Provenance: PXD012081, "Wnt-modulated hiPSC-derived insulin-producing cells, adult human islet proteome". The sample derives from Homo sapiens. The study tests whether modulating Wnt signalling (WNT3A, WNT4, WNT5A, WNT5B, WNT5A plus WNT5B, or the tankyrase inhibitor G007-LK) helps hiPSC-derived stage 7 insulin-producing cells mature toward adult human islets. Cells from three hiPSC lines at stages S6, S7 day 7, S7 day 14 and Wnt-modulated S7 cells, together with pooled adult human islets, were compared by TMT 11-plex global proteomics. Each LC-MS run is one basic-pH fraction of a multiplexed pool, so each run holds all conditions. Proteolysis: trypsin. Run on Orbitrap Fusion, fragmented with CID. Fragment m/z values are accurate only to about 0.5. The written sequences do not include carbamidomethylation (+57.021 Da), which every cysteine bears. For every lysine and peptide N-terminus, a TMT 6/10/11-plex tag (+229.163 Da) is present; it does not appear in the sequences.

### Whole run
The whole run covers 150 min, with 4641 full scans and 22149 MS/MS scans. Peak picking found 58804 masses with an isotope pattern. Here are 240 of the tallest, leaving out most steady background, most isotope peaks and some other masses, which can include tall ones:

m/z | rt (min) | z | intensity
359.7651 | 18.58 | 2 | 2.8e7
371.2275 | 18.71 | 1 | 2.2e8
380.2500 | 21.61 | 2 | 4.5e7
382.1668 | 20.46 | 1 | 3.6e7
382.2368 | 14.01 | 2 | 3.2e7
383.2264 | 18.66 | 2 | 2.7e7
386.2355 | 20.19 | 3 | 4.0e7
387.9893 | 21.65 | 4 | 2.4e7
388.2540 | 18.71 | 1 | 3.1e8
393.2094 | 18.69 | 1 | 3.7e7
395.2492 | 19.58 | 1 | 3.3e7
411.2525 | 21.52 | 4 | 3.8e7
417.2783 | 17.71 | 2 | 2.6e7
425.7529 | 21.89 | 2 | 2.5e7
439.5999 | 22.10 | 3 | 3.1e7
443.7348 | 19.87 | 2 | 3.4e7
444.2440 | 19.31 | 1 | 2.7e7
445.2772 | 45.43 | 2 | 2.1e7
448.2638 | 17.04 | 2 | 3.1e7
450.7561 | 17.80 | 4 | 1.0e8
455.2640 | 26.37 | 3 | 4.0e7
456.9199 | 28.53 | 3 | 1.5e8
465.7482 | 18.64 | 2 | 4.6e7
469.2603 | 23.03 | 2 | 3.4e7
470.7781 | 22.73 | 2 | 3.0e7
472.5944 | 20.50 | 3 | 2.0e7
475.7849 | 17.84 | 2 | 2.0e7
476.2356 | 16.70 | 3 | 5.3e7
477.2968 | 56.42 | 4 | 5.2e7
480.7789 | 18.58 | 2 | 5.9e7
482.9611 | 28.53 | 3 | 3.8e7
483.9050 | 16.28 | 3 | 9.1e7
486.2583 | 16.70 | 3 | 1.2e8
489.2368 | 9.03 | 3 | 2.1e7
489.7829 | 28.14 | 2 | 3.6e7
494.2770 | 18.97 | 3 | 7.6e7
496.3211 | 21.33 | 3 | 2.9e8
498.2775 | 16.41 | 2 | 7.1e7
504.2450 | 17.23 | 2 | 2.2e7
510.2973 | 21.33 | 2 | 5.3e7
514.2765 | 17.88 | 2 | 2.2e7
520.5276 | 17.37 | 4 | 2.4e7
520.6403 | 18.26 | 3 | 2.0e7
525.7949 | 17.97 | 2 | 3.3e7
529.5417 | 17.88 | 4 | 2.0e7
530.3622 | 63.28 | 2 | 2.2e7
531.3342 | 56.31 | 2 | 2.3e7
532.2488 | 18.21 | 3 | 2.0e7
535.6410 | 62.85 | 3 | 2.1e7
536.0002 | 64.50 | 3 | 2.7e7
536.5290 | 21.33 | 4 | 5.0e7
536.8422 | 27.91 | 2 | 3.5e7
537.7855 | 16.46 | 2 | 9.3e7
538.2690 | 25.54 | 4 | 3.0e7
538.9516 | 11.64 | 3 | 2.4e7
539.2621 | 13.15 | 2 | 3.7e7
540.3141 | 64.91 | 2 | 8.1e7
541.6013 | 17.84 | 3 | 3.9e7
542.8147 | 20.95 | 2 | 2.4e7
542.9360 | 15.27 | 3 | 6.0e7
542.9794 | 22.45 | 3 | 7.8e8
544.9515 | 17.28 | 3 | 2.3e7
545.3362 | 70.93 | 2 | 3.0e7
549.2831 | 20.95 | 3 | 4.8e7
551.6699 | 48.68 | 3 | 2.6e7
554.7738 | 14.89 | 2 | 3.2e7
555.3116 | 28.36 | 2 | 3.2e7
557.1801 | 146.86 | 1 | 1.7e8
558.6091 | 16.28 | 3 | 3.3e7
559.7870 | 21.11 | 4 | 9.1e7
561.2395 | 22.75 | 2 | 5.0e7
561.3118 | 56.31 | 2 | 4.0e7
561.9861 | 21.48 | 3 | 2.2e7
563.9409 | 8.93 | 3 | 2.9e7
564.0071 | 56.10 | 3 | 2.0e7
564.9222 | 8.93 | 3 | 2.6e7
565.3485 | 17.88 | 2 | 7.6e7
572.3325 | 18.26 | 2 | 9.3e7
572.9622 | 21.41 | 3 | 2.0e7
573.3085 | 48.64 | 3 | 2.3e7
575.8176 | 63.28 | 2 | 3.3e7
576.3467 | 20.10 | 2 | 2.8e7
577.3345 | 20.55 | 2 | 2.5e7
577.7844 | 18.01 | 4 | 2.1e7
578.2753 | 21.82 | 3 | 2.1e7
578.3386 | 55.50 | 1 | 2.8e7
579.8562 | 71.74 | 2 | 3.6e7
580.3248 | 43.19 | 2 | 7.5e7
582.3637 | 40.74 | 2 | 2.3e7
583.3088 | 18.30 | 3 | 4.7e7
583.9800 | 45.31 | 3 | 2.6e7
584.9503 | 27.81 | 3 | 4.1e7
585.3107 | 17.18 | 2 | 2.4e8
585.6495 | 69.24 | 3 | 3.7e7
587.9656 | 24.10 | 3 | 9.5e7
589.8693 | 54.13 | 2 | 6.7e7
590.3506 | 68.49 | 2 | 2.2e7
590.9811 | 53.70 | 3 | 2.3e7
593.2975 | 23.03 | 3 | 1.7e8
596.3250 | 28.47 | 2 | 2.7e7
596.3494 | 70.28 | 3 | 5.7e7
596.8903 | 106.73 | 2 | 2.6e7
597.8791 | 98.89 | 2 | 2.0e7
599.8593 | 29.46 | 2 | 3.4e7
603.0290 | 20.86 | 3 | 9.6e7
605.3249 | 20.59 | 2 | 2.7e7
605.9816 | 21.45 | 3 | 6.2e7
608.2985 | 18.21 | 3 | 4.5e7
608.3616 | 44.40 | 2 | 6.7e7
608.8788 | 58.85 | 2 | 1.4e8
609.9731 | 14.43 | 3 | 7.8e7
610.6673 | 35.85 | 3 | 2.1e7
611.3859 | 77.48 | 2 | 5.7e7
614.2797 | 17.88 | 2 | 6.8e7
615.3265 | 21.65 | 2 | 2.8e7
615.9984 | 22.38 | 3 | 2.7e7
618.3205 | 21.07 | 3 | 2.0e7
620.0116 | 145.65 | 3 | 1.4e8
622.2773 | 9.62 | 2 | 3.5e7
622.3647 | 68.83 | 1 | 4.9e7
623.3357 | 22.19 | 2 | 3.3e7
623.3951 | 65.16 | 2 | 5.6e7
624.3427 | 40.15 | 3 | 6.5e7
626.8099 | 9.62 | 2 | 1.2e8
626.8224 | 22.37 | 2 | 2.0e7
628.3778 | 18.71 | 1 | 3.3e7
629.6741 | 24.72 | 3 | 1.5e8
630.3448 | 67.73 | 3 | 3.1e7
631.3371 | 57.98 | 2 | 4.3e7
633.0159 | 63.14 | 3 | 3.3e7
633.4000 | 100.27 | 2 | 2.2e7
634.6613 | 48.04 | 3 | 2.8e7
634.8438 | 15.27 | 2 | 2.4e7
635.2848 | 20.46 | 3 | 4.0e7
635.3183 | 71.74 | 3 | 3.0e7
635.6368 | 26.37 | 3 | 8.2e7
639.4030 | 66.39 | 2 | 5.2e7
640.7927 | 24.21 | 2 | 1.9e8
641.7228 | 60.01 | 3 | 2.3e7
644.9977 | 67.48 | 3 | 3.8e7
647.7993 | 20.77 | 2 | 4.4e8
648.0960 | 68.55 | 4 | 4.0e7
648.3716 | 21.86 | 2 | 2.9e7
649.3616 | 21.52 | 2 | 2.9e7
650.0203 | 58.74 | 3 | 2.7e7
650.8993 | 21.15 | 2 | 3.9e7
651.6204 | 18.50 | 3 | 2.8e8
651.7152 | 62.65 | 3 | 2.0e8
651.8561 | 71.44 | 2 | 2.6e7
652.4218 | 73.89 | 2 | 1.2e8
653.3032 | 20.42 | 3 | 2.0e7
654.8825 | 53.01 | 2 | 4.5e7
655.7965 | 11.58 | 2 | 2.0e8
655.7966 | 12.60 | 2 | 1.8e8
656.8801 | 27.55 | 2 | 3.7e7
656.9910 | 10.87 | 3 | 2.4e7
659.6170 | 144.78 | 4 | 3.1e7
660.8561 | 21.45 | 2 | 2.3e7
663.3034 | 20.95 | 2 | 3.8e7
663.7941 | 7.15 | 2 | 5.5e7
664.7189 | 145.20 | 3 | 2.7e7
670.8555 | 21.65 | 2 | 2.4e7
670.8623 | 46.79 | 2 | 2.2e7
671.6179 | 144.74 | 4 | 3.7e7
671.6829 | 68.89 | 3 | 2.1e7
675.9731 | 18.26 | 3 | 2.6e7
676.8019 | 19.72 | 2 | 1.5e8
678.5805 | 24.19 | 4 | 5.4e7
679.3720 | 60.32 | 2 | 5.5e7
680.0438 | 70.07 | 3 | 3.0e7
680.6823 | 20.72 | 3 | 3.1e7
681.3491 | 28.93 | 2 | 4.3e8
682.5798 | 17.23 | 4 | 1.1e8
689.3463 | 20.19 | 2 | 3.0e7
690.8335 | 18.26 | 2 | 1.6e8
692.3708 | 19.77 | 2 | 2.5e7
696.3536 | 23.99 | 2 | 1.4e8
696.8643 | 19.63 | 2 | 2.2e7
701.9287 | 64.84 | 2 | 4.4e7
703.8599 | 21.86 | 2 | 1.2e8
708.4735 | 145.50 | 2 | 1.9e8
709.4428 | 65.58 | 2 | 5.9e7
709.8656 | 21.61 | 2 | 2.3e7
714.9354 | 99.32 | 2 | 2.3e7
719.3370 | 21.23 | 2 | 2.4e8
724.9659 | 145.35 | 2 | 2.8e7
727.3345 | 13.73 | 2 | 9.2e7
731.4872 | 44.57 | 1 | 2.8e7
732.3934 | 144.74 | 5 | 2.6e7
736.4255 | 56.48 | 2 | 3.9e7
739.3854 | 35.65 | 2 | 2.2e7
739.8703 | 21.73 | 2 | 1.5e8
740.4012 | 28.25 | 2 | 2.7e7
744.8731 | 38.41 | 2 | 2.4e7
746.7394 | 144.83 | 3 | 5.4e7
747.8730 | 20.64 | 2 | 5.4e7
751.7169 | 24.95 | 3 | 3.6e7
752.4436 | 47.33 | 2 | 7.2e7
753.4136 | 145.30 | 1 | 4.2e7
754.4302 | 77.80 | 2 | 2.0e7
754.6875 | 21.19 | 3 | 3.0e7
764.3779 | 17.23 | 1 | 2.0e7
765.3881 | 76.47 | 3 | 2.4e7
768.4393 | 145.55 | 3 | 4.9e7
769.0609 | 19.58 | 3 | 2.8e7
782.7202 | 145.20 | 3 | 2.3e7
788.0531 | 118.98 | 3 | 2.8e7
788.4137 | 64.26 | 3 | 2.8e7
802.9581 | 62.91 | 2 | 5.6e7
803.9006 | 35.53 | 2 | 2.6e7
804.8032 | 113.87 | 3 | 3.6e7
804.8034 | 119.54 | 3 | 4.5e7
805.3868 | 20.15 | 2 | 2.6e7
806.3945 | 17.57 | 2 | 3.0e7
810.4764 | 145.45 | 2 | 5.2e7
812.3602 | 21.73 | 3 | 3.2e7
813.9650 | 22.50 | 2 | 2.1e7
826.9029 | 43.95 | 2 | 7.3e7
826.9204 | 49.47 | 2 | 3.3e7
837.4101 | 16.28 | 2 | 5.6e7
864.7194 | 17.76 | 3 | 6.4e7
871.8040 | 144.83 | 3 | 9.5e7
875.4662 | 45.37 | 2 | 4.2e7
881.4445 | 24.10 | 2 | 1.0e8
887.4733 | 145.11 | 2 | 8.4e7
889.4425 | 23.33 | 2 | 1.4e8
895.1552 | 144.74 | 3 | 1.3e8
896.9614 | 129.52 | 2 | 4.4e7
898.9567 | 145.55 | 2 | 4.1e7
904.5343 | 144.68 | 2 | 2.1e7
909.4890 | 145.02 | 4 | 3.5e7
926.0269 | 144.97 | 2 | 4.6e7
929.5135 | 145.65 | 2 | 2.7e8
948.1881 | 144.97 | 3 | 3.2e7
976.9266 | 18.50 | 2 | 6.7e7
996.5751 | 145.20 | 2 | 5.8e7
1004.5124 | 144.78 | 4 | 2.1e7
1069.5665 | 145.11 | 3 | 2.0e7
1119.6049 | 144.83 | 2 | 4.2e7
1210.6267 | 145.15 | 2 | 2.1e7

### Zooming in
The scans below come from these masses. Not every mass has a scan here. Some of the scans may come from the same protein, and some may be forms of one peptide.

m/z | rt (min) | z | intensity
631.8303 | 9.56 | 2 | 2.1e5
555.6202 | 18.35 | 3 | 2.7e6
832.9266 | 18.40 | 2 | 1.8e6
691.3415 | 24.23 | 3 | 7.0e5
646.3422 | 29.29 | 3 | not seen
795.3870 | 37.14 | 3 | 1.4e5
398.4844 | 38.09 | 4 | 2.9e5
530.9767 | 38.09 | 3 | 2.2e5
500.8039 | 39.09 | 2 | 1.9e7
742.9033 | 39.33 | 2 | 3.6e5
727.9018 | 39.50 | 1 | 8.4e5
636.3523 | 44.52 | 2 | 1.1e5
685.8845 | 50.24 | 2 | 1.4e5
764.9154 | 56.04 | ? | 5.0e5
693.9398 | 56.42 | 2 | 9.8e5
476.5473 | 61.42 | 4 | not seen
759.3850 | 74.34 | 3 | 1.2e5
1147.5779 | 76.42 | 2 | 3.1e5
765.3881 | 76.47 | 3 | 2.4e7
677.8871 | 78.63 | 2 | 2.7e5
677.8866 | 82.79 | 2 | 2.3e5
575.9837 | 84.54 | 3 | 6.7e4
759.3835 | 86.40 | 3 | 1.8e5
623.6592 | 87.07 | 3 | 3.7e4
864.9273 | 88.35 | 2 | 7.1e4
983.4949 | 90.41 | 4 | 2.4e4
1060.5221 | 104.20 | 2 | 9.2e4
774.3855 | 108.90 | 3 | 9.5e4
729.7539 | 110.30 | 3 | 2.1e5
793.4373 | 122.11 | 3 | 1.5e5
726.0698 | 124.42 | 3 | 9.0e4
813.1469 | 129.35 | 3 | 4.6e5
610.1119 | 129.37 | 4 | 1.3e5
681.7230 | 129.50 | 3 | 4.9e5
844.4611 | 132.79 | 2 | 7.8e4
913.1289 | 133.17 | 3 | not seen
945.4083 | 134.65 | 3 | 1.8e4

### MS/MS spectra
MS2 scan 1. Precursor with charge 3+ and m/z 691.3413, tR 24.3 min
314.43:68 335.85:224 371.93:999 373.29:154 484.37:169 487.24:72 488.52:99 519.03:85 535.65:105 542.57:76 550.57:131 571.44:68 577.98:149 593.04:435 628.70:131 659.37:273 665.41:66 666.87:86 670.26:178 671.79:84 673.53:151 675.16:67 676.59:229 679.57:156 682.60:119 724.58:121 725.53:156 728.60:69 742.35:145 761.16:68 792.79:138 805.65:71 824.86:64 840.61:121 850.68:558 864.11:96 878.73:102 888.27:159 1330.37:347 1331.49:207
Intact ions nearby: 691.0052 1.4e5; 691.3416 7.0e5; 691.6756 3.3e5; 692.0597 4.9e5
Match: RIQDPTEDAEAEDTPR 99%
Protein: Histone-lysine N-methyltransferase NSD2 (NSD2, O96028)
Peak identities: b3++ 314.43, b4++ 371.93, y3 373.29, b7++ 535.65, b8++ 593.04, b9++ 628.70, y6-H2O 670.26, b11++ 728.60, b4 742.35, b12++ 792.79, b13++ 850.68, y8 888.27, y12 1330.37, y12 13C 1331.49

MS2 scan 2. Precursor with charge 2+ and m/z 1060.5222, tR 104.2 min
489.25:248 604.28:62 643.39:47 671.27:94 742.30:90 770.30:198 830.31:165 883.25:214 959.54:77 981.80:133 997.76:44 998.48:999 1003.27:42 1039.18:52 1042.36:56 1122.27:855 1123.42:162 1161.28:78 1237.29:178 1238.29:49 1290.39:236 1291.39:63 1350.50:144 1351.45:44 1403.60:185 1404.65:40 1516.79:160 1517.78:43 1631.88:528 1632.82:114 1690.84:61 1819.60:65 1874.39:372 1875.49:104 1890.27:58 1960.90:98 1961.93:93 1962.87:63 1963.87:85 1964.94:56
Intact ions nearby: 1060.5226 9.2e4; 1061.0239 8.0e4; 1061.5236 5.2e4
Match: AED(-h2o)GSVIDYELIDQDAR 50%; or AEDGS(-h2o)VIDYELIDQDAR 35%
Same sequence; the site is what is uncertain.
Protein: Annexin A2 (ANXA2, P07355)
Peak identities (best match): y4 489.25, y5 604.28, a5 643.39, b5 671.27, a6 742.30, b6 770.30, y7 830.31, b7 883.25, y8 959.54, b8 998.48, y9 1122.27, y9 13C 1123.42, b9 1161.28, y10 1237.29, y10 13C 1238.29, b10 1290.39, b10 13C 1291.39, y11 1350.50, y11 13C 1351.45, b11 1403.60, b11 13C 1404.65, b12 1516.79, b12 13C 1517.78, b13 1631.88, b13 13C 1632.82, y15 1690.84, y16 1819.60

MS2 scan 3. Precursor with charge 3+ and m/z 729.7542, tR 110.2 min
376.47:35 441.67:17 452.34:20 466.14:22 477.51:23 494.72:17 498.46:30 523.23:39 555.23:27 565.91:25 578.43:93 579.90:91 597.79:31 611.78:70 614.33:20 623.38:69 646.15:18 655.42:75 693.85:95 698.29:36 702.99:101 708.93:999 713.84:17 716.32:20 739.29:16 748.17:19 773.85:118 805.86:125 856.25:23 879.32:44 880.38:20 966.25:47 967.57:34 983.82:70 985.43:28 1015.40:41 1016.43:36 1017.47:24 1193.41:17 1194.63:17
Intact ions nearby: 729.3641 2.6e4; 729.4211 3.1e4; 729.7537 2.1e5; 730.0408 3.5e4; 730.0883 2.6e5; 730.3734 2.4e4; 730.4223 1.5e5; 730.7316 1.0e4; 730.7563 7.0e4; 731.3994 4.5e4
Match: KM(ox)FIGGLSWDTTK 99%
Protein: Heterogeneous nuclear ribonucleoprotein D0 (HNRNPD, Q14103)
Peak identities: y1 376.47, y2 477.51, b6++ 555.23, y3 578.43, b10++ 805.86, b11++ 856.25

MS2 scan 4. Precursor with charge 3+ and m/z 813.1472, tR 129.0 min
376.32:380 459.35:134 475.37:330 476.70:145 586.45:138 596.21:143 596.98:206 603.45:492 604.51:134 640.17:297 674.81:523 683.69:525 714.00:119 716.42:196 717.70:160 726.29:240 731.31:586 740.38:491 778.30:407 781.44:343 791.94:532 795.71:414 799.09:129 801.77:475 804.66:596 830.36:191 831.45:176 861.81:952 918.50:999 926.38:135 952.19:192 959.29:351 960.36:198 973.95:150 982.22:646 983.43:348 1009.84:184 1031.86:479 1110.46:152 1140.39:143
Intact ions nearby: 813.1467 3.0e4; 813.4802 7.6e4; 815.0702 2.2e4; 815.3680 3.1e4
Match: KISEFQSSIENLQVK 99%
Protein: Guanine nucleotide exchange factor VAV2 (VAV2, P52735)
Peak identities: y1 376.32, y2 475.37, y3-NH3 586.45, y3 603.45, y3 13C 604.51, b7++ 640.17, b8++ 683.69, y4 716.42, b9++ 740.38, b10++ 804.66, b11++ 861.81, b12++ 918.50, y14++ 926.38, b13++ 982.22, b14++ 1031.86

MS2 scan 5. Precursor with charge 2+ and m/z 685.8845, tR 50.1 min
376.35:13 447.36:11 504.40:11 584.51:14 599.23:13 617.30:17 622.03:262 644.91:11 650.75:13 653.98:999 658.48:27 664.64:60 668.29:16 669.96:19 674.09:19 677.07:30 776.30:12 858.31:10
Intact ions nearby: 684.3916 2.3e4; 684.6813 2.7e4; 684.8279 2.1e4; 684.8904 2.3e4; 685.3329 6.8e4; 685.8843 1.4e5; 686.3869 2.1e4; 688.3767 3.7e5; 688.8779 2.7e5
Match: M(ox)MM(ox)VLGAK 40%; or M(ox)M(ox)MVLGAK 30%; or MM(ox)M(ox)VLGAK 20%
Same sequence; the site is what is uncertain.
Protein: Chromodomain-helicase-DNA-binding protein 4 (CHD4, Q14839)
Peak identities (best match): p-H2O++ 677.07

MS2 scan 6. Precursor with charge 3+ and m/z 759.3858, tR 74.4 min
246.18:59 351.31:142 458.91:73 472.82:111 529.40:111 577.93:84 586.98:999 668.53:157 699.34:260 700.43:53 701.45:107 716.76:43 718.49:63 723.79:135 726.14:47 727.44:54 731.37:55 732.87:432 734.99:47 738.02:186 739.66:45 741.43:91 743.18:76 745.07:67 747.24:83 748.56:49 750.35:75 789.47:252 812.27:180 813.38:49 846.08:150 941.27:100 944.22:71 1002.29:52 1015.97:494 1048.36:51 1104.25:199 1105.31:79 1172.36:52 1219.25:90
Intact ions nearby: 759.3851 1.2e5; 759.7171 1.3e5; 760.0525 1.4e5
Match: RAEDGSVIDYELIDQD(-h2o)AR 45%; or RAEDGSVIDYELID(-h2o)QDAR 40%
Same sequence; the site is what is uncertain.
Protein: Annexin A2 (ANXA2, P07355)
Peak identities (best match): y2 246.18, b4++ 351.31, b7++ 472.82, b8++ 529.40, b9++ 586.98, b10++ 668.53, y6 699.34, y6 13C 700.43, b11-H2O++ 723.79, b11++ 732.87, b12++ 789.47, y7 812.27, y7 13C 813.38, b13++ or y15++ 846.08, y8 941.27, b7 944.22, b16++ 1015.97, y9 1104.25, y9 13C 1105.31, b9 1172.36, y10 1219.25

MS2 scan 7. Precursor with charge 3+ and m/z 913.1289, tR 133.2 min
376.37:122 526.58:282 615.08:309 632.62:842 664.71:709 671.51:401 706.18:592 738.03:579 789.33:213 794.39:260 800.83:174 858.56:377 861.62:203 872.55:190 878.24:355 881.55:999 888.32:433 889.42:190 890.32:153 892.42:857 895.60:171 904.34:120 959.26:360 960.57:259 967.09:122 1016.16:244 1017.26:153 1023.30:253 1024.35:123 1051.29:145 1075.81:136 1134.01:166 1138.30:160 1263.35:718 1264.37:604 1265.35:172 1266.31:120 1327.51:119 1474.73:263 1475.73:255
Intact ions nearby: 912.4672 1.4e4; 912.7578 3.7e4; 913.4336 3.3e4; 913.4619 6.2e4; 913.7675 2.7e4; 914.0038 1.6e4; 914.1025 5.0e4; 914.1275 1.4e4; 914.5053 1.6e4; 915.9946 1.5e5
Match: TQCAVVAGPDVFPDPCPGTYK 99%
Protein: Adhesion G protein-coupled receptor L3 (ADGRL3, Q9HAR2)
Peak identities: y1 376.37, b10++ 615.08, b11++ 664.71, y10++ 706.18, b12++ 738.03, b5 789.33, y5 794.39, y13++ 861.62, b6 888.32, b6 13C 889.42, b15++ 892.42, b7 959.26, y7 1051.29, y9 1263.35, y9 13C 1264.37, b11 1327.51, b12 1474.73, b12 13C 1475.73

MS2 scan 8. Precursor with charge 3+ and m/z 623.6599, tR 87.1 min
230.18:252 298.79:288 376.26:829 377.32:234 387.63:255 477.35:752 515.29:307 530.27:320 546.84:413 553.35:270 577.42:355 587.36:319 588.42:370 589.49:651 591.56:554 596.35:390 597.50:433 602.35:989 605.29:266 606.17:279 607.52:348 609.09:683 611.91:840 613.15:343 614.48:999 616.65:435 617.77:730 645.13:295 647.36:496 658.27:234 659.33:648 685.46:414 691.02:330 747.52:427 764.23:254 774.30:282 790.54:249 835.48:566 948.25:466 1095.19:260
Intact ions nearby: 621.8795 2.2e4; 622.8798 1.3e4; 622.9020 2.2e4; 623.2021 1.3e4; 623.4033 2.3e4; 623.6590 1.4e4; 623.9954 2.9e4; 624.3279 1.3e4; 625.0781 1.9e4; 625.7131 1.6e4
Match: EFEEALFCHTK 99%
Protein: Protein ABHD15 (ABHD15, Q6UXT9)
Peak identities: y1 376.26, y1 13C 377.32, y4++ 387.63, y2 477.35, y7++ 553.35, a3 607.52, y3 614.48, b10++ 747.52, b4 764.23, y4 774.30, b5 835.48

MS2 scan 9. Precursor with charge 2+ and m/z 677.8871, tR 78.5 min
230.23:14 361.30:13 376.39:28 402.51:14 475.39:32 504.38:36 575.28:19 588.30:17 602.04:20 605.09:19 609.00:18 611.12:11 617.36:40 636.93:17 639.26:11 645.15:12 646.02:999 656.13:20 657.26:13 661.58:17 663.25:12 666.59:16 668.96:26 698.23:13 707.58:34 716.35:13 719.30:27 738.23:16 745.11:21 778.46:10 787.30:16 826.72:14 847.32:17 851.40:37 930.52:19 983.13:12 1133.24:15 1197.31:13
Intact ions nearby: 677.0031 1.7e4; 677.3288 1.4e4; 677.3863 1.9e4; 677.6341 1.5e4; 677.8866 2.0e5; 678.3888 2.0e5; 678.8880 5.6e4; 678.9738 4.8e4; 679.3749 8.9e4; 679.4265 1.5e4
Match: MM(ox)MVLGAK 55%; or M(ox)MMVLGAK 20%; or MMM(ox)VLGAK 15%
Same sequence; the site is what is uncertain.
Protein: Chromodomain-helicase-DNA-binding protein 4 (CHD4, Q14839)
Peak identities (best match): y1 376.39, y3 504.38, y4 617.36, p-H2O++ 668.96, b5 851.40

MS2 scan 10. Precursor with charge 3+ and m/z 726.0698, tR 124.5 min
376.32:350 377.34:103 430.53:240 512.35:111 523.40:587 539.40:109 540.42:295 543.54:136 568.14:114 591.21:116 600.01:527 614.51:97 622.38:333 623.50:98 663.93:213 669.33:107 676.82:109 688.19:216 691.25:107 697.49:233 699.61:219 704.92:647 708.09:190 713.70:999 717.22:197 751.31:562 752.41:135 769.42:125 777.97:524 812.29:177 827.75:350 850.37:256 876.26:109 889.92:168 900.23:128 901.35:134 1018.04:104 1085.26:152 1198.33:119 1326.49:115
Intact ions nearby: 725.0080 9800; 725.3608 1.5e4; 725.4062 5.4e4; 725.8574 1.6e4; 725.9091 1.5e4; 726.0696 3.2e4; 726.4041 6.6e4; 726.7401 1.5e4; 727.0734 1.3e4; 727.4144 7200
Match: VTPSLNEDLQVEVM(ox)K 99%
Protein: Brefeldin A-inhibited guanine nucleotide-exchange protein 3 (ARFGEF3, Q5TH69)
Peak identities: y1 376.32, y1 13C 377.34, b2 430.53, y2 523.40, b8++ 543.54, b9++ 600.01, b4 614.51, y3 622.38, y3 13C 623.50, b10++ 663.93, b11++ 713.70, y4 751.31, y4 13C 752.41, b12++ 777.97, b13++ 827.75, y5 850.37, b14++ 901.35

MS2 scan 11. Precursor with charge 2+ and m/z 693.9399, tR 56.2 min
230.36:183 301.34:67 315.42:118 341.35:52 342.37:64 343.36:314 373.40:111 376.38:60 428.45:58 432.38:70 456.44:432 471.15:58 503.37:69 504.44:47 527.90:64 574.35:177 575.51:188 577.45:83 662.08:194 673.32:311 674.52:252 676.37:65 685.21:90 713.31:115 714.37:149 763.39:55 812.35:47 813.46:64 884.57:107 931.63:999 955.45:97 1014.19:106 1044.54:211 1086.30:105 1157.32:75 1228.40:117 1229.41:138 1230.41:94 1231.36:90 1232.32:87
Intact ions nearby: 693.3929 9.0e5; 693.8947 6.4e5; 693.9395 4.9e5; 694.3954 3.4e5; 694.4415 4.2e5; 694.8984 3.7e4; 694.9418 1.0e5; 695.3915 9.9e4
Match: INEVLAAAK 55%
Protein: Centrosomal protein of 152 kDa (CEP152, O94986), if the peptide is right
Peak identities: a1 315.42, b1 343.36, y1 376.38, y8 1044.54

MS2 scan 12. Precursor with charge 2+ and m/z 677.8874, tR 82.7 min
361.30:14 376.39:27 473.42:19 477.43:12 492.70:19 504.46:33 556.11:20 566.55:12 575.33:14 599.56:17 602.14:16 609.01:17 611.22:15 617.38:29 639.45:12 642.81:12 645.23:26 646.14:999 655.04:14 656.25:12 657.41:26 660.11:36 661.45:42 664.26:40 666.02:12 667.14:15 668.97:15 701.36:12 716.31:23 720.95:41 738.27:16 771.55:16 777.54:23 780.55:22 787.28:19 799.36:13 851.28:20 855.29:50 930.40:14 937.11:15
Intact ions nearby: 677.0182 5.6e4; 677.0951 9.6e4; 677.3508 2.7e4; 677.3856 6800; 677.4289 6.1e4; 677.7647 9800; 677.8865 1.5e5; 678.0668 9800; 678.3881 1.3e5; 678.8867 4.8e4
Match: MMM(ox)VLGAK 60%; or MM(ox)MVLGAK 20%; or M(ox)MMVLGAK 10%
Same sequence; the site is what is uncertain.
Protein: Chromodomain-helicase-DNA-binding protein 4 (CHD4, Q14839)
Peak identities (best match): y1 376.39, y3 504.46, y4 617.38, y5 716.31

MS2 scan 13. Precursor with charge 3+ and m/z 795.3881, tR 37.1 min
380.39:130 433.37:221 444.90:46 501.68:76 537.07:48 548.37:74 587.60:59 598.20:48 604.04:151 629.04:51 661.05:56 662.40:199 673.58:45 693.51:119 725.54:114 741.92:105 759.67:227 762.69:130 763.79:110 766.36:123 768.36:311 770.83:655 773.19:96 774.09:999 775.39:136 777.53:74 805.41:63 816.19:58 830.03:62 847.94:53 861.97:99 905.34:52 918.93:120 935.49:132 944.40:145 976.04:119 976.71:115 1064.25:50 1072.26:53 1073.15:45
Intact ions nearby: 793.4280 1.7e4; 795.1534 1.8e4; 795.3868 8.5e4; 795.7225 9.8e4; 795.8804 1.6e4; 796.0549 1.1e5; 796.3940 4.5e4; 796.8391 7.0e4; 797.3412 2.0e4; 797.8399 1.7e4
Match: EREDEIATM(ox)ECINN(deam)GK 98%
Protein: 4-trimethylaminobutyraldehyde dehydrogenase (ALDH9A1, P49189)
Peak identities: b4++ 380.39, y2 433.37, b5++ 444.90, y3 548.37, b8++ 587.60, b9++ 661.05, y4 662.40, b10++ 725.54, y5 775.39, b11++ 805.41, b12++ or y13-H2O++ 861.97, b13++ 918.93, y6 935.49, b14++ 976.71

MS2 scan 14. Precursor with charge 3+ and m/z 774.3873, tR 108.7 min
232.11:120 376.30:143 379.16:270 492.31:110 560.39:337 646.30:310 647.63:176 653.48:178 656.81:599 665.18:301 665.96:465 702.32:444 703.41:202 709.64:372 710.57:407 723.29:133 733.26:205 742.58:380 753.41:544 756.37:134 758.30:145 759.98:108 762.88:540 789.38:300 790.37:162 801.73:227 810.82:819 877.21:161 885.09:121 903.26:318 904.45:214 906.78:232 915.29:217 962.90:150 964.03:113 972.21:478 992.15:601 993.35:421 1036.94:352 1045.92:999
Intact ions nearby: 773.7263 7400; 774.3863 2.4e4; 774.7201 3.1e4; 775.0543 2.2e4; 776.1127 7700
Match: NCAASGSDPTDLNSPLLFGR 99%
Protein: Dual E2 ubiquitin-conjugating enzyme/E3 ubiquitin-protein ligase BIRC6 (BIRC6, Q9NR09)
Peak identities: y2 232.11, y3 379.16, y4 492.31, b4 646.30, b11++ 653.48, y12++ 665.18, y6 702.32, y6 13C 703.41, b12++ 709.64, y13++ 723.29, b5 733.26, y7 789.38, b14++ 810.82, b7 877.21, y8 903.26, y8 13C 904.45, b16++ 915.29, b17-H2O++ 962.90, b17++ 972.21, b18++ 1045.92

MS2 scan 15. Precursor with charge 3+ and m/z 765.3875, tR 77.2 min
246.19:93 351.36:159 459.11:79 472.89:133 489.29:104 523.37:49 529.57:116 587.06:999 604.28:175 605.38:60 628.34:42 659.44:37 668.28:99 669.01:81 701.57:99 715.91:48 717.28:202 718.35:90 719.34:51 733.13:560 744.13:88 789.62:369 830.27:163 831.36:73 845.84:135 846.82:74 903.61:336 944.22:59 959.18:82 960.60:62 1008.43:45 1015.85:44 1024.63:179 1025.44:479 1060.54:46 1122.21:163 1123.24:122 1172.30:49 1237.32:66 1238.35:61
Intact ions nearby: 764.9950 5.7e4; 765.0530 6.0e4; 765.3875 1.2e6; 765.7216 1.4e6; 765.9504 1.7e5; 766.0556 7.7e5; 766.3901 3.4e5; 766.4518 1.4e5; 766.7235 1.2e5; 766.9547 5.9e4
Match: RAEDGSVIDYELIDQDAR 99%
Protein: Annexin A2 (ANXA2, P07355)
Peak identities: y2 246.19, b4++ 351.36, b7++ 472.89, y4 489.29, b8++ 529.57, b9++ 587.06, y5 604.28, y5 13C 605.38, b10-H2O++ 659.44, b10++ 668.28, b4 701.57, y6 717.28, y6 13C 718.35, b11++ 733.13, b12++ 789.62, y7 830.27, y7 13C 831.36, b13++ or y15-H2O++ 845.84, b14++ 903.61, b16++ 1025.44, b17++ 1060.54

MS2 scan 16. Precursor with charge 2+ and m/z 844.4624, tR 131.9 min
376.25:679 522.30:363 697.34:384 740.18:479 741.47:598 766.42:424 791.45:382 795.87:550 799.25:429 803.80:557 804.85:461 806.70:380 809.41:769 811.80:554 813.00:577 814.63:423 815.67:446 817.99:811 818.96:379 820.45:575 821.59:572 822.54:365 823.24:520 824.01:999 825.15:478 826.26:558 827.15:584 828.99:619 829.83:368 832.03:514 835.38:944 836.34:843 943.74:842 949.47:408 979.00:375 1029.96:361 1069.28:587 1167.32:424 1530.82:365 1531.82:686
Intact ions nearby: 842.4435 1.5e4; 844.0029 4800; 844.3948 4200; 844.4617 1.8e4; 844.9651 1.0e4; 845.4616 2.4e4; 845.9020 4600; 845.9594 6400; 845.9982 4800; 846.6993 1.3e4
Match: YESMINTMLK 90%
Protein: Brefeldin A-inhibited guanine nucleotide-exchange protein 3 (ARFGEF3, Q5TH69)
Peak identities: y1 376.25, b2 522.30, b4 740.18

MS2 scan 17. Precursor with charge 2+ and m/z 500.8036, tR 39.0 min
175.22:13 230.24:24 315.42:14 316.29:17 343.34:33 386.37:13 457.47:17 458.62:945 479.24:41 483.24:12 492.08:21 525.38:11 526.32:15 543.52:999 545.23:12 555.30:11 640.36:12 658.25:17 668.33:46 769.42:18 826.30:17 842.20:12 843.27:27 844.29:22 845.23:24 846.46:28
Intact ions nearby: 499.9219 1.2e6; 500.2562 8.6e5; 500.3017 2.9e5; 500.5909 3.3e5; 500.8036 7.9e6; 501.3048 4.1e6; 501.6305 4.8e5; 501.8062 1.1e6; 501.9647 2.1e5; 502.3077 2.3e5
Match: LDPITGR 99%
Protein: Heterogeneous nuclear ribonucleoprotein D0 (HNRNPD, Q14103)
Peak identities: b1 343.34, b2 458.62, p-H2O++ 492.08, y5 543.52, b4 668.33

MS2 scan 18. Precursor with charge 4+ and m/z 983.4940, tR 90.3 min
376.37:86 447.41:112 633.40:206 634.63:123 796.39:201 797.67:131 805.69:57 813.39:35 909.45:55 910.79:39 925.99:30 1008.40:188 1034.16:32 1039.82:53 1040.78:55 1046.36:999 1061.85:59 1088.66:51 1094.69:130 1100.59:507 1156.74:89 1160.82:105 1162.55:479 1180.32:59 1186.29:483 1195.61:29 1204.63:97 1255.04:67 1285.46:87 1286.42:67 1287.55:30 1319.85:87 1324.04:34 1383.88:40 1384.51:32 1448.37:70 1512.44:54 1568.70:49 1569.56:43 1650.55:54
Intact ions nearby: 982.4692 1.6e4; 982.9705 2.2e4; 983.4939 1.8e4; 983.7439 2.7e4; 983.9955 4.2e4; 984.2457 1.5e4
Match: VPNSSVNQTEPQVSSSHNPTSTEEQQLYWAK 90%
Protein: Dual E2 ubiquitin-conjugating enzyme/E3 ubiquitin-protein ligase BIRC6 (BIRC6, Q9NR09)
Peak identities: y1 376.37, y2 447.41, y3 633.40, y4 796.39, b6 813.39, y22+++ 925.99, b18++ 1061.85, b9 1156.74, b20++ 1160.82, b22++ 1255.04, b10 1285.46, b10 13C 1286.42, y21++ 1324.04, b24++ 1383.88, b27++ 1568.70

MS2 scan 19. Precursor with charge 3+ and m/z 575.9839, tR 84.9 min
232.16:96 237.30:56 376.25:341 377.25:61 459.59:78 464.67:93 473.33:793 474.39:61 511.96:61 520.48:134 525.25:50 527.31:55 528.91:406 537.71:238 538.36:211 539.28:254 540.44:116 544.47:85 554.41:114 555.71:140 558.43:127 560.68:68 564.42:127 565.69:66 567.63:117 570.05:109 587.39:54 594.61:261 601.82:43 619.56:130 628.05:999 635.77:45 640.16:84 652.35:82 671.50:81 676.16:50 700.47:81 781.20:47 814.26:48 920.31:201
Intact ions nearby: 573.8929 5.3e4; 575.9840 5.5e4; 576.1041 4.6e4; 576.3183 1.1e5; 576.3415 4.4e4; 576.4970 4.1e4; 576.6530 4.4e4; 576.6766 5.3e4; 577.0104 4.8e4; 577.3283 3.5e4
Match: TGHSFWEIYK 98%
Protein: Serine-protein kinase ATM (ATM, Q13315)
Peak identities: y1 376.25, y1 13C 377.25, b6++ 473.33, b3 525.25, b7-H2O++ 528.91, b7++ 537.71, y2 539.28, y2 13C 540.44, p-H2O+++ 570.05, b8++ 594.61, y7++ 601.82, y3 652.35, b9++ 676.16

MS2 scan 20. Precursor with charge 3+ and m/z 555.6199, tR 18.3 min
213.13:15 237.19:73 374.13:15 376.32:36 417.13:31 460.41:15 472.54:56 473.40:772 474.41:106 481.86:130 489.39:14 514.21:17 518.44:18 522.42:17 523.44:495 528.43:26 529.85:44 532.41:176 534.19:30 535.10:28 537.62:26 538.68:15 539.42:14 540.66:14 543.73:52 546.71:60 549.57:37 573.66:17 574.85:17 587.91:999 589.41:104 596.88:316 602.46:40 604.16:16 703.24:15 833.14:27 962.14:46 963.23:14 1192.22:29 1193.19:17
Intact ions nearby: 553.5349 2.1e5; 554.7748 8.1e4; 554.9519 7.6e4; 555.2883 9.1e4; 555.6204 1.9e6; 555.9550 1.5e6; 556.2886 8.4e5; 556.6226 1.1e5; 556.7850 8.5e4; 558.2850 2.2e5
Match: TEEPM(ox)ETEPK 99%
Protein: Chromodomain-helicase-DNA-binding protein 4 (CHD4, Q14839)
Peak identities: y2++ 237.19, y1 376.32, y2 473.40, y2 13C 474.41, b6++ 481.86, b7-H2O++ 523.44, y7-H2O++ 529.85, b7++ 532.41, b8-H2O++ 587.91, b3 589.41, b8++ 596.88, y3 602.46

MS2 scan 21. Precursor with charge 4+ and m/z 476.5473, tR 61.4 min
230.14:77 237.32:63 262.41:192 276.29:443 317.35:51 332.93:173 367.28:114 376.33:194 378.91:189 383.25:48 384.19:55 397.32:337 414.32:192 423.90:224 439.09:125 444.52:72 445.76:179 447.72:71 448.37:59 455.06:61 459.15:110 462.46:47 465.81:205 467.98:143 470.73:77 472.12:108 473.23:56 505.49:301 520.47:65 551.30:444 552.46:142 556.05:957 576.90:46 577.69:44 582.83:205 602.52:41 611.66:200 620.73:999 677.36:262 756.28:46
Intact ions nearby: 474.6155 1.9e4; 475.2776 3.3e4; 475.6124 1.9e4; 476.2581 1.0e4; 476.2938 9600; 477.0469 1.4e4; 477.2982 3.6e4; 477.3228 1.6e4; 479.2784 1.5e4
Match: SPHIETYLKK 99%
Protein: Nucleolar GTP-binding protein 2 (GNL2, Q13823)
Peak identities: b3++ 276.29, b1 317.35, b4++ 332.93, y2++ 367.28, y1 376.33, b5++ 397.32, b2 414.32, y3++ 423.90, b6++ 447.72, p-H2O++++ 472.12, y4++ 505.49, b7-H2O++ 520.47, b3 551.30, b3 13C 552.46, y5++ 556.05, b8-H2O++ 576.90, y6-H2O++ 611.66, y6++ 620.73, y7++ 677.36

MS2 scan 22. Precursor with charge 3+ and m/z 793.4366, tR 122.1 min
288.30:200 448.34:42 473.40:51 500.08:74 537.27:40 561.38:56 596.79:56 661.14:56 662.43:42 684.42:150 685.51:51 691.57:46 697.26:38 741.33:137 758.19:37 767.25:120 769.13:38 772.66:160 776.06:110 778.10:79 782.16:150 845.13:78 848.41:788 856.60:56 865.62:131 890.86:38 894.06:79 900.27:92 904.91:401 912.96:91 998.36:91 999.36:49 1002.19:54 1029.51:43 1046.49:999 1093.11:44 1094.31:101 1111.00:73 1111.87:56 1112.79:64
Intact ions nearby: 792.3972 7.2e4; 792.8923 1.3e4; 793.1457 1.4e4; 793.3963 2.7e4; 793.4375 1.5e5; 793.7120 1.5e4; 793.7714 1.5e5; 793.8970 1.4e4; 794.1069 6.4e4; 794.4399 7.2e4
Match: FYTKPPQCVDIPADLR 90%
Protein: Secreted frizzled-related protein 1 (SFRP1, Q8N474)
Peak identities: y2 288.30, b4++ 500.08, b7++ 661.14, y6 684.42, y6 13C 685.51, b8++ 741.33, b10++ 848.41, b11++ 904.91, b14++ 1046.49

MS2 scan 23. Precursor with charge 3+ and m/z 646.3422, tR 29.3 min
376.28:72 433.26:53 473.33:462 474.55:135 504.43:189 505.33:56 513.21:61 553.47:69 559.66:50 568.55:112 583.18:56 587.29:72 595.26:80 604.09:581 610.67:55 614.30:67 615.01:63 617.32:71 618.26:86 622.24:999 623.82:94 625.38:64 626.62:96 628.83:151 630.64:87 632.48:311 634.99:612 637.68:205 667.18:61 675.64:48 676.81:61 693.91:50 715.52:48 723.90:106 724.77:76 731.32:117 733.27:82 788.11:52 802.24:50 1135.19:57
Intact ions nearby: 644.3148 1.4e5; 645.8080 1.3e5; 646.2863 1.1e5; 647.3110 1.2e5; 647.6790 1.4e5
Match: TESFQNAQAGSNPK 90%
Protein: A-kinase anchor protein 1, mitochondrial (AKAP1, Q92667)
Peak identities: y1 376.28, y2 473.33, b7++ 504.43, b8++ 568.55, y3 587.29, b9-H2O++ or b9-NH3++ 595.26, b9++ 604.09, y10++ 622.24, b10++ 632.48, b12-H2O++ 723.90, y5 731.32, b12++ 733.27, y6 802.24

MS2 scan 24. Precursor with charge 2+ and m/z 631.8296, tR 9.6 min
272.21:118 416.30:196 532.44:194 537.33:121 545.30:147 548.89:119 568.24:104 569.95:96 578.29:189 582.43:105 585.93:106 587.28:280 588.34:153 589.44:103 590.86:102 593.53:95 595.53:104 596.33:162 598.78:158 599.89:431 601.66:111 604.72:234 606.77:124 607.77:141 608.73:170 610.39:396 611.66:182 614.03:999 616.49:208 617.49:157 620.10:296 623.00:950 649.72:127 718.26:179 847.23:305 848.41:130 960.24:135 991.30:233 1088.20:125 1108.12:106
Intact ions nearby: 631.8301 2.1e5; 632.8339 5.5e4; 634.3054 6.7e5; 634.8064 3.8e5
Match: NASSEEIQR 80%
Protein: Nuclear RNA export factor 1 (NXF1, Q9UBU9), if the peptide is right
Peak identities: y3 416.30, y4 545.30, p-H2O++ 623.00, b5 718.26, b6 847.23

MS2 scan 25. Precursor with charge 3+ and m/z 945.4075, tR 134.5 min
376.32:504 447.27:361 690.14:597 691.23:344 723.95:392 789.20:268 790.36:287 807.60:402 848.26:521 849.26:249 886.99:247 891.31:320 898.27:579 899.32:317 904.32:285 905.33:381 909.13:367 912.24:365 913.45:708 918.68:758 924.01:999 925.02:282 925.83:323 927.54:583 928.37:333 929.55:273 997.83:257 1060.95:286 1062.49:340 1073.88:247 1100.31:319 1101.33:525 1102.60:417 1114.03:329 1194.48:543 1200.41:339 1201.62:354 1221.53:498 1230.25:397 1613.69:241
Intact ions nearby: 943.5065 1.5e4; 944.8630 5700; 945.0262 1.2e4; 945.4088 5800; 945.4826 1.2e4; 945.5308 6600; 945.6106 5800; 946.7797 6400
Match: MNCNVCDDFDLCYGCYAAK 90%
Protein: Zinc finger ZZ-type and EF-hand domain-containing protein 1 (ZZEF1, O43149)
Peak identities: y1 376.32, y2 447.27, y11-NH3++ or y11-H2O++ 790.36, b11++ 807.60, b5 848.26, b5 13C 849.26, b12++ 886.99, y6 898.27, y6 13C 899.32, b14++ 997.83, y16++ 1100.31, b17++ 1194.48, y8 1221.53, b18++ 1230.25, b11 1613.69

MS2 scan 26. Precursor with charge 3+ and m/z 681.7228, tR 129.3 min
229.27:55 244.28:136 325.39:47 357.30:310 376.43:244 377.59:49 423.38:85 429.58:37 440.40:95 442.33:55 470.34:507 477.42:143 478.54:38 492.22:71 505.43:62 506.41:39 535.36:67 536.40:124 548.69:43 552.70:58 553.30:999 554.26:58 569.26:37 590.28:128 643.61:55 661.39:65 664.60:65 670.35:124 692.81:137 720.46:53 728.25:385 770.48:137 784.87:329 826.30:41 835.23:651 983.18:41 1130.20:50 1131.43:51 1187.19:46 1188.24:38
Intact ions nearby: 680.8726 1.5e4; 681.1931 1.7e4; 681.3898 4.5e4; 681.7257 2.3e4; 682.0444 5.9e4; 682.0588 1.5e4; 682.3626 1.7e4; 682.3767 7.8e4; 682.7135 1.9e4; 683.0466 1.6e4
Match: no confident match

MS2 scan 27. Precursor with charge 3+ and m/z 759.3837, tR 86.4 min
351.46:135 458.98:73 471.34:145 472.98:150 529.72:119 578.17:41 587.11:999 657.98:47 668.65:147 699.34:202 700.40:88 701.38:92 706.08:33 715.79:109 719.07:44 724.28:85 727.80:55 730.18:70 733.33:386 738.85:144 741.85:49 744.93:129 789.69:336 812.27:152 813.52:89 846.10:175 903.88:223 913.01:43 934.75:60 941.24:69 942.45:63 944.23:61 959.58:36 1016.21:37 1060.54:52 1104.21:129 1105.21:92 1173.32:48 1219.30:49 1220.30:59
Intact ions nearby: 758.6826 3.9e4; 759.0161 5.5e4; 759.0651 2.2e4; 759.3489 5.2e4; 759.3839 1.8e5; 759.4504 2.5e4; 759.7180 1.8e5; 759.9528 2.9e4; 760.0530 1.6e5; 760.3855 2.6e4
Compared with scan 15, the neutral mass is about 18.01 Da lighter. The peaks in common include that scan's b4++, b7++, b8++, b9++, b10++, b11++, b12++ and b14++. Moved by the same mass, divided by the ion's charge: scan 15's b16++ to 1016.21, y6 to 699.34, y7 to 812.27.
Match: RAEDGSVIDYELIDQD(-h2o)AR 80%
Protein: Annexin A2 (ANXA2, P07355), if the peptide is right
Peak identities: b4++ 351.46, y4 or y8++ 471.34, b7++ 472.98, b8++ 529.72, b9++ 587.11, y11-H2O++ 657.98, b10++ 668.65, y6 699.34, y6 13C 700.40, b4 701.38, b11-NH3++ or b11-H2O++ 724.28, b11++ 733.33, b12++ 789.69, y7 812.27, b13++ or y15++ 846.10, b14++ 903.88, y8 941.24, b16++ 1016.21, y10 1219.30

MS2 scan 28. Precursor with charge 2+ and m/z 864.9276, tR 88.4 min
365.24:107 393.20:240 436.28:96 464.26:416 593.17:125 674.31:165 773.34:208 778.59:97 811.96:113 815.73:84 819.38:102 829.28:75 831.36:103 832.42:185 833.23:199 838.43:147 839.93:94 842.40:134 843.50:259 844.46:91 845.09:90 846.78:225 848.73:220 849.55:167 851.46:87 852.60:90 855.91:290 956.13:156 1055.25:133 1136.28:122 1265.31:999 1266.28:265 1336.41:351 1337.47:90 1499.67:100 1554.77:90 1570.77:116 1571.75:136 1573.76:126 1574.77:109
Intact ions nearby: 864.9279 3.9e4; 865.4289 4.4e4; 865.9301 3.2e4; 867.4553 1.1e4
Match: YAPIVSFEECER 99%
Protein: Uveal autoantigen with coiled-coil domains and ankyrin repeats (UACA, Q9BZF9)
Peak identities: a1 365.24, b1 393.20, a2 436.28, b2 or y3 464.26, y4 593.17, b4 674.31, b5 773.34, b6-H2O 842.40, p-H2O++ 855.91, y7 956.13, y8 1055.25, b8 1136.28, y10 1265.31, y10 13C 1266.28, y11 1336.41, y11 13C 1337.47, b11 1554.77

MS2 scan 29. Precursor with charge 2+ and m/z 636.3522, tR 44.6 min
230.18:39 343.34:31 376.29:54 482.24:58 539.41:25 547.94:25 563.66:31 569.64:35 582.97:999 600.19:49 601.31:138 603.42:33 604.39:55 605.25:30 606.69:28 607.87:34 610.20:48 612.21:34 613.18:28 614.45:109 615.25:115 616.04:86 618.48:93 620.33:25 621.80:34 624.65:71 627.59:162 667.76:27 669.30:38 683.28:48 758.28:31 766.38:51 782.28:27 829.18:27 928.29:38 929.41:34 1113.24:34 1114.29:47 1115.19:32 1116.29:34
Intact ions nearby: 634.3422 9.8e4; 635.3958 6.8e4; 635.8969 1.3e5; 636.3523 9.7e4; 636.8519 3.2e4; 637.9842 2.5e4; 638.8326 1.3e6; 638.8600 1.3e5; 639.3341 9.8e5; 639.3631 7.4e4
Match: YLYLNSNR 90%
Protein: Leucine-rich repeats and immunoglobulin-like domains protein 3 (LRIG3, Q6UXM1)
Peak identities: y3 376.29, y5 603.42, p-H2O++ 627.59, b3 669.30, y6 766.38, b4 782.28

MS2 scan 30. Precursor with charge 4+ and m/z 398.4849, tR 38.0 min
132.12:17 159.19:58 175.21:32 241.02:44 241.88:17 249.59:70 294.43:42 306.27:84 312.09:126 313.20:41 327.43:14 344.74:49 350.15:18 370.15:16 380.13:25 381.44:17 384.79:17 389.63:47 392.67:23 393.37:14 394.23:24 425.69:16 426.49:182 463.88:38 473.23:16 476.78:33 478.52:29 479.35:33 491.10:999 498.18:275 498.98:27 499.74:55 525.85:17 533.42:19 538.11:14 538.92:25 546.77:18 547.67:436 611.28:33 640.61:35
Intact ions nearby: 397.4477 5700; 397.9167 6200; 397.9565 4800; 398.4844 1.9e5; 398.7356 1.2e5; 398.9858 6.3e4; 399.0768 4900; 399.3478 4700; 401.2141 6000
Match: KTYEIWHR 99%
Protein: Chromodomain-helicase-DNA-binding protein 4 (CHD4, Q14839)
Peak identities: W immonium 159.19, y1 175.21, y3++ 249.59, y4++ 306.27, y2 312.09, b2++ 344.74, b3++ 426.49, b4++ 491.10, y3 498.18, b5++ 547.67, y4 611.28, b6++ 640.61

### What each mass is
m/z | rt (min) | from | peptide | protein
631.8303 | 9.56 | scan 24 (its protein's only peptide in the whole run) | NASSEEIQR (uncertain) | NXF1, if the peptide is right (rests on one peptide)
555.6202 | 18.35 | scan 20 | TEEPM(ox)ETEPK | CHD4
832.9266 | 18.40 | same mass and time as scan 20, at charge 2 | TEEPM(ox)ETEPK | CHD4
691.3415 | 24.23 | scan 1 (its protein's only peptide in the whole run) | RIQDPTEDAEAEDTPR | NSD2 (rests on one peptide)
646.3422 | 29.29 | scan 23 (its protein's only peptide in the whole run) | TESFQNAQAGSNPK | AKAP1 (rests on one peptide)
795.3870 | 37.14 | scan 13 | EREDEIATM(ox)ECINN(deam)GK | ALDH9A1
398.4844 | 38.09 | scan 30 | KTYEIWHR | CHD4
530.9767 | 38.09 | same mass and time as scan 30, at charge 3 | KTYEIWHR | CHD4
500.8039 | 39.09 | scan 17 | LDPITGR | HNRNPD
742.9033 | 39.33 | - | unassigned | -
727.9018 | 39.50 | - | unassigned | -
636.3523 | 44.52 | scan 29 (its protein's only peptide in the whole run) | YLYLNSNR | LRIG3 (rests on one peptide)
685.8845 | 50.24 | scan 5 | M(ox)MM(ox)VLGAK (site uncertain) | CHD4
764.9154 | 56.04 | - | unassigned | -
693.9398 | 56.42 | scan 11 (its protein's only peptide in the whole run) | INEVLAAAK (uncertain) | CEP152, if the peptide is right (rests on one peptide)
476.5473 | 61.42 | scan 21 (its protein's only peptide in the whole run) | SPHIETYLKK | GNL2 (rests on one peptide)
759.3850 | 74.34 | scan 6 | RAEDGSVIDYELIDQD(-h2o)AR (site uncertain) | ANXA2
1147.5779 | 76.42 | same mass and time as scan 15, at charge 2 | RAEDGSVIDYELIDQDAR | ANXA2
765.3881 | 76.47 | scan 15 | RAEDGSVIDYELIDQDAR | ANXA2
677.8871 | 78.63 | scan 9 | MM(ox)MVLGAK (site uncertain) | CHD4
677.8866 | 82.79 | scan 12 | MMM(ox)VLGAK (site uncertain) | CHD4
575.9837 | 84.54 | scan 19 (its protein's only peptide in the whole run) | TGHSFWEIYK | ATM (rests on one peptide)
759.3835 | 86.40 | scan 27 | RAEDGSVIDYELIDQD(-h2o)AR (uncertain) | ANXA2, if the peptide is right
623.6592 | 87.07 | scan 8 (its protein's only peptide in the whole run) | EFEEALFCHTK | ABHD15 (rests on one peptide)
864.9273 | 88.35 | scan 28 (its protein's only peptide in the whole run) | YAPIVSFEECER | UACA (rests on one peptide)
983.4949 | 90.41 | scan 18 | VPNSSVNQTEPQVSSSHNPTSTEEQQLYWAK | BIRC6
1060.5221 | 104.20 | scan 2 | AED(-h2o)GSVIDYELIDQDAR (site uncertain) | ANXA2
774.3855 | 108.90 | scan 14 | NCAASGSDPTDLNSPLLFGR | BIRC6
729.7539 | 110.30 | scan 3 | KM(ox)FIGGLSWDTTK | HNRNPD
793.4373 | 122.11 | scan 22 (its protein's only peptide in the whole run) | FYTKPPQCVDIPADLR | SFRP1 (rests on one peptide)
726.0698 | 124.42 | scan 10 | VTPSLNEDLQVEVM(ox)K | ARFGEF3
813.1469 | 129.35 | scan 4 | KISEFQSSIENLQVK | VAV2
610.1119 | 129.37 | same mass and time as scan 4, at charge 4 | KISEFQSSIENLQVK | VAV2
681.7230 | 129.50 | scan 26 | unassigned | -
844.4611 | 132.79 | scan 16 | YESMINTMLK | ARFGEF3
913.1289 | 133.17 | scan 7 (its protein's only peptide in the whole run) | TQCAVVAGPDVFPDPCPGTYK | ADGRL3 (rests on one peptide)
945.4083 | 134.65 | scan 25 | MNCNVCDDFDLCYGCYAAK | ZZEF1

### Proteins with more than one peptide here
- Scans 2, 6 and 15: 2 peptides of Annexin A2 (ANXA2, P07355). These scans cover residues 179-196 of its 339 residues. Scan 27 may belong here too.
- Scans 3 and 17: 2 peptides of Heterogeneous nuclear ribonucleoprotein D0 (HNRNPD, Q14103). These scans cover residues 98-110 and 130-136 of its 355 residues.
- Scans 5, 9, 12, 20 and 30: 3 peptides of Chromodomain-helicase-DNA-binding protein 4 (CHD4, Q14839). These scans cover residues 201-208, 1627-1636 and 1724-1731 of its 1912 residues.
- Scans 10 and 16: 2 peptides of Brefeldin A-inhibited guanine nucleotide-exchange protein 3 (ARFGEF3, Q5TH69). These scans cover residues 103-117 and 1554-1563 of its 2177 residues.
- Scans 14 and 18: 2 peptides of Dual E2 ubiquitin-conjugating enzyme/E3 ubiquitin-protein ligase BIRC6 (BIRC6, Q9NR09). These scans cover residues 3403-3422 and 4261-4291 of its 4857 residues.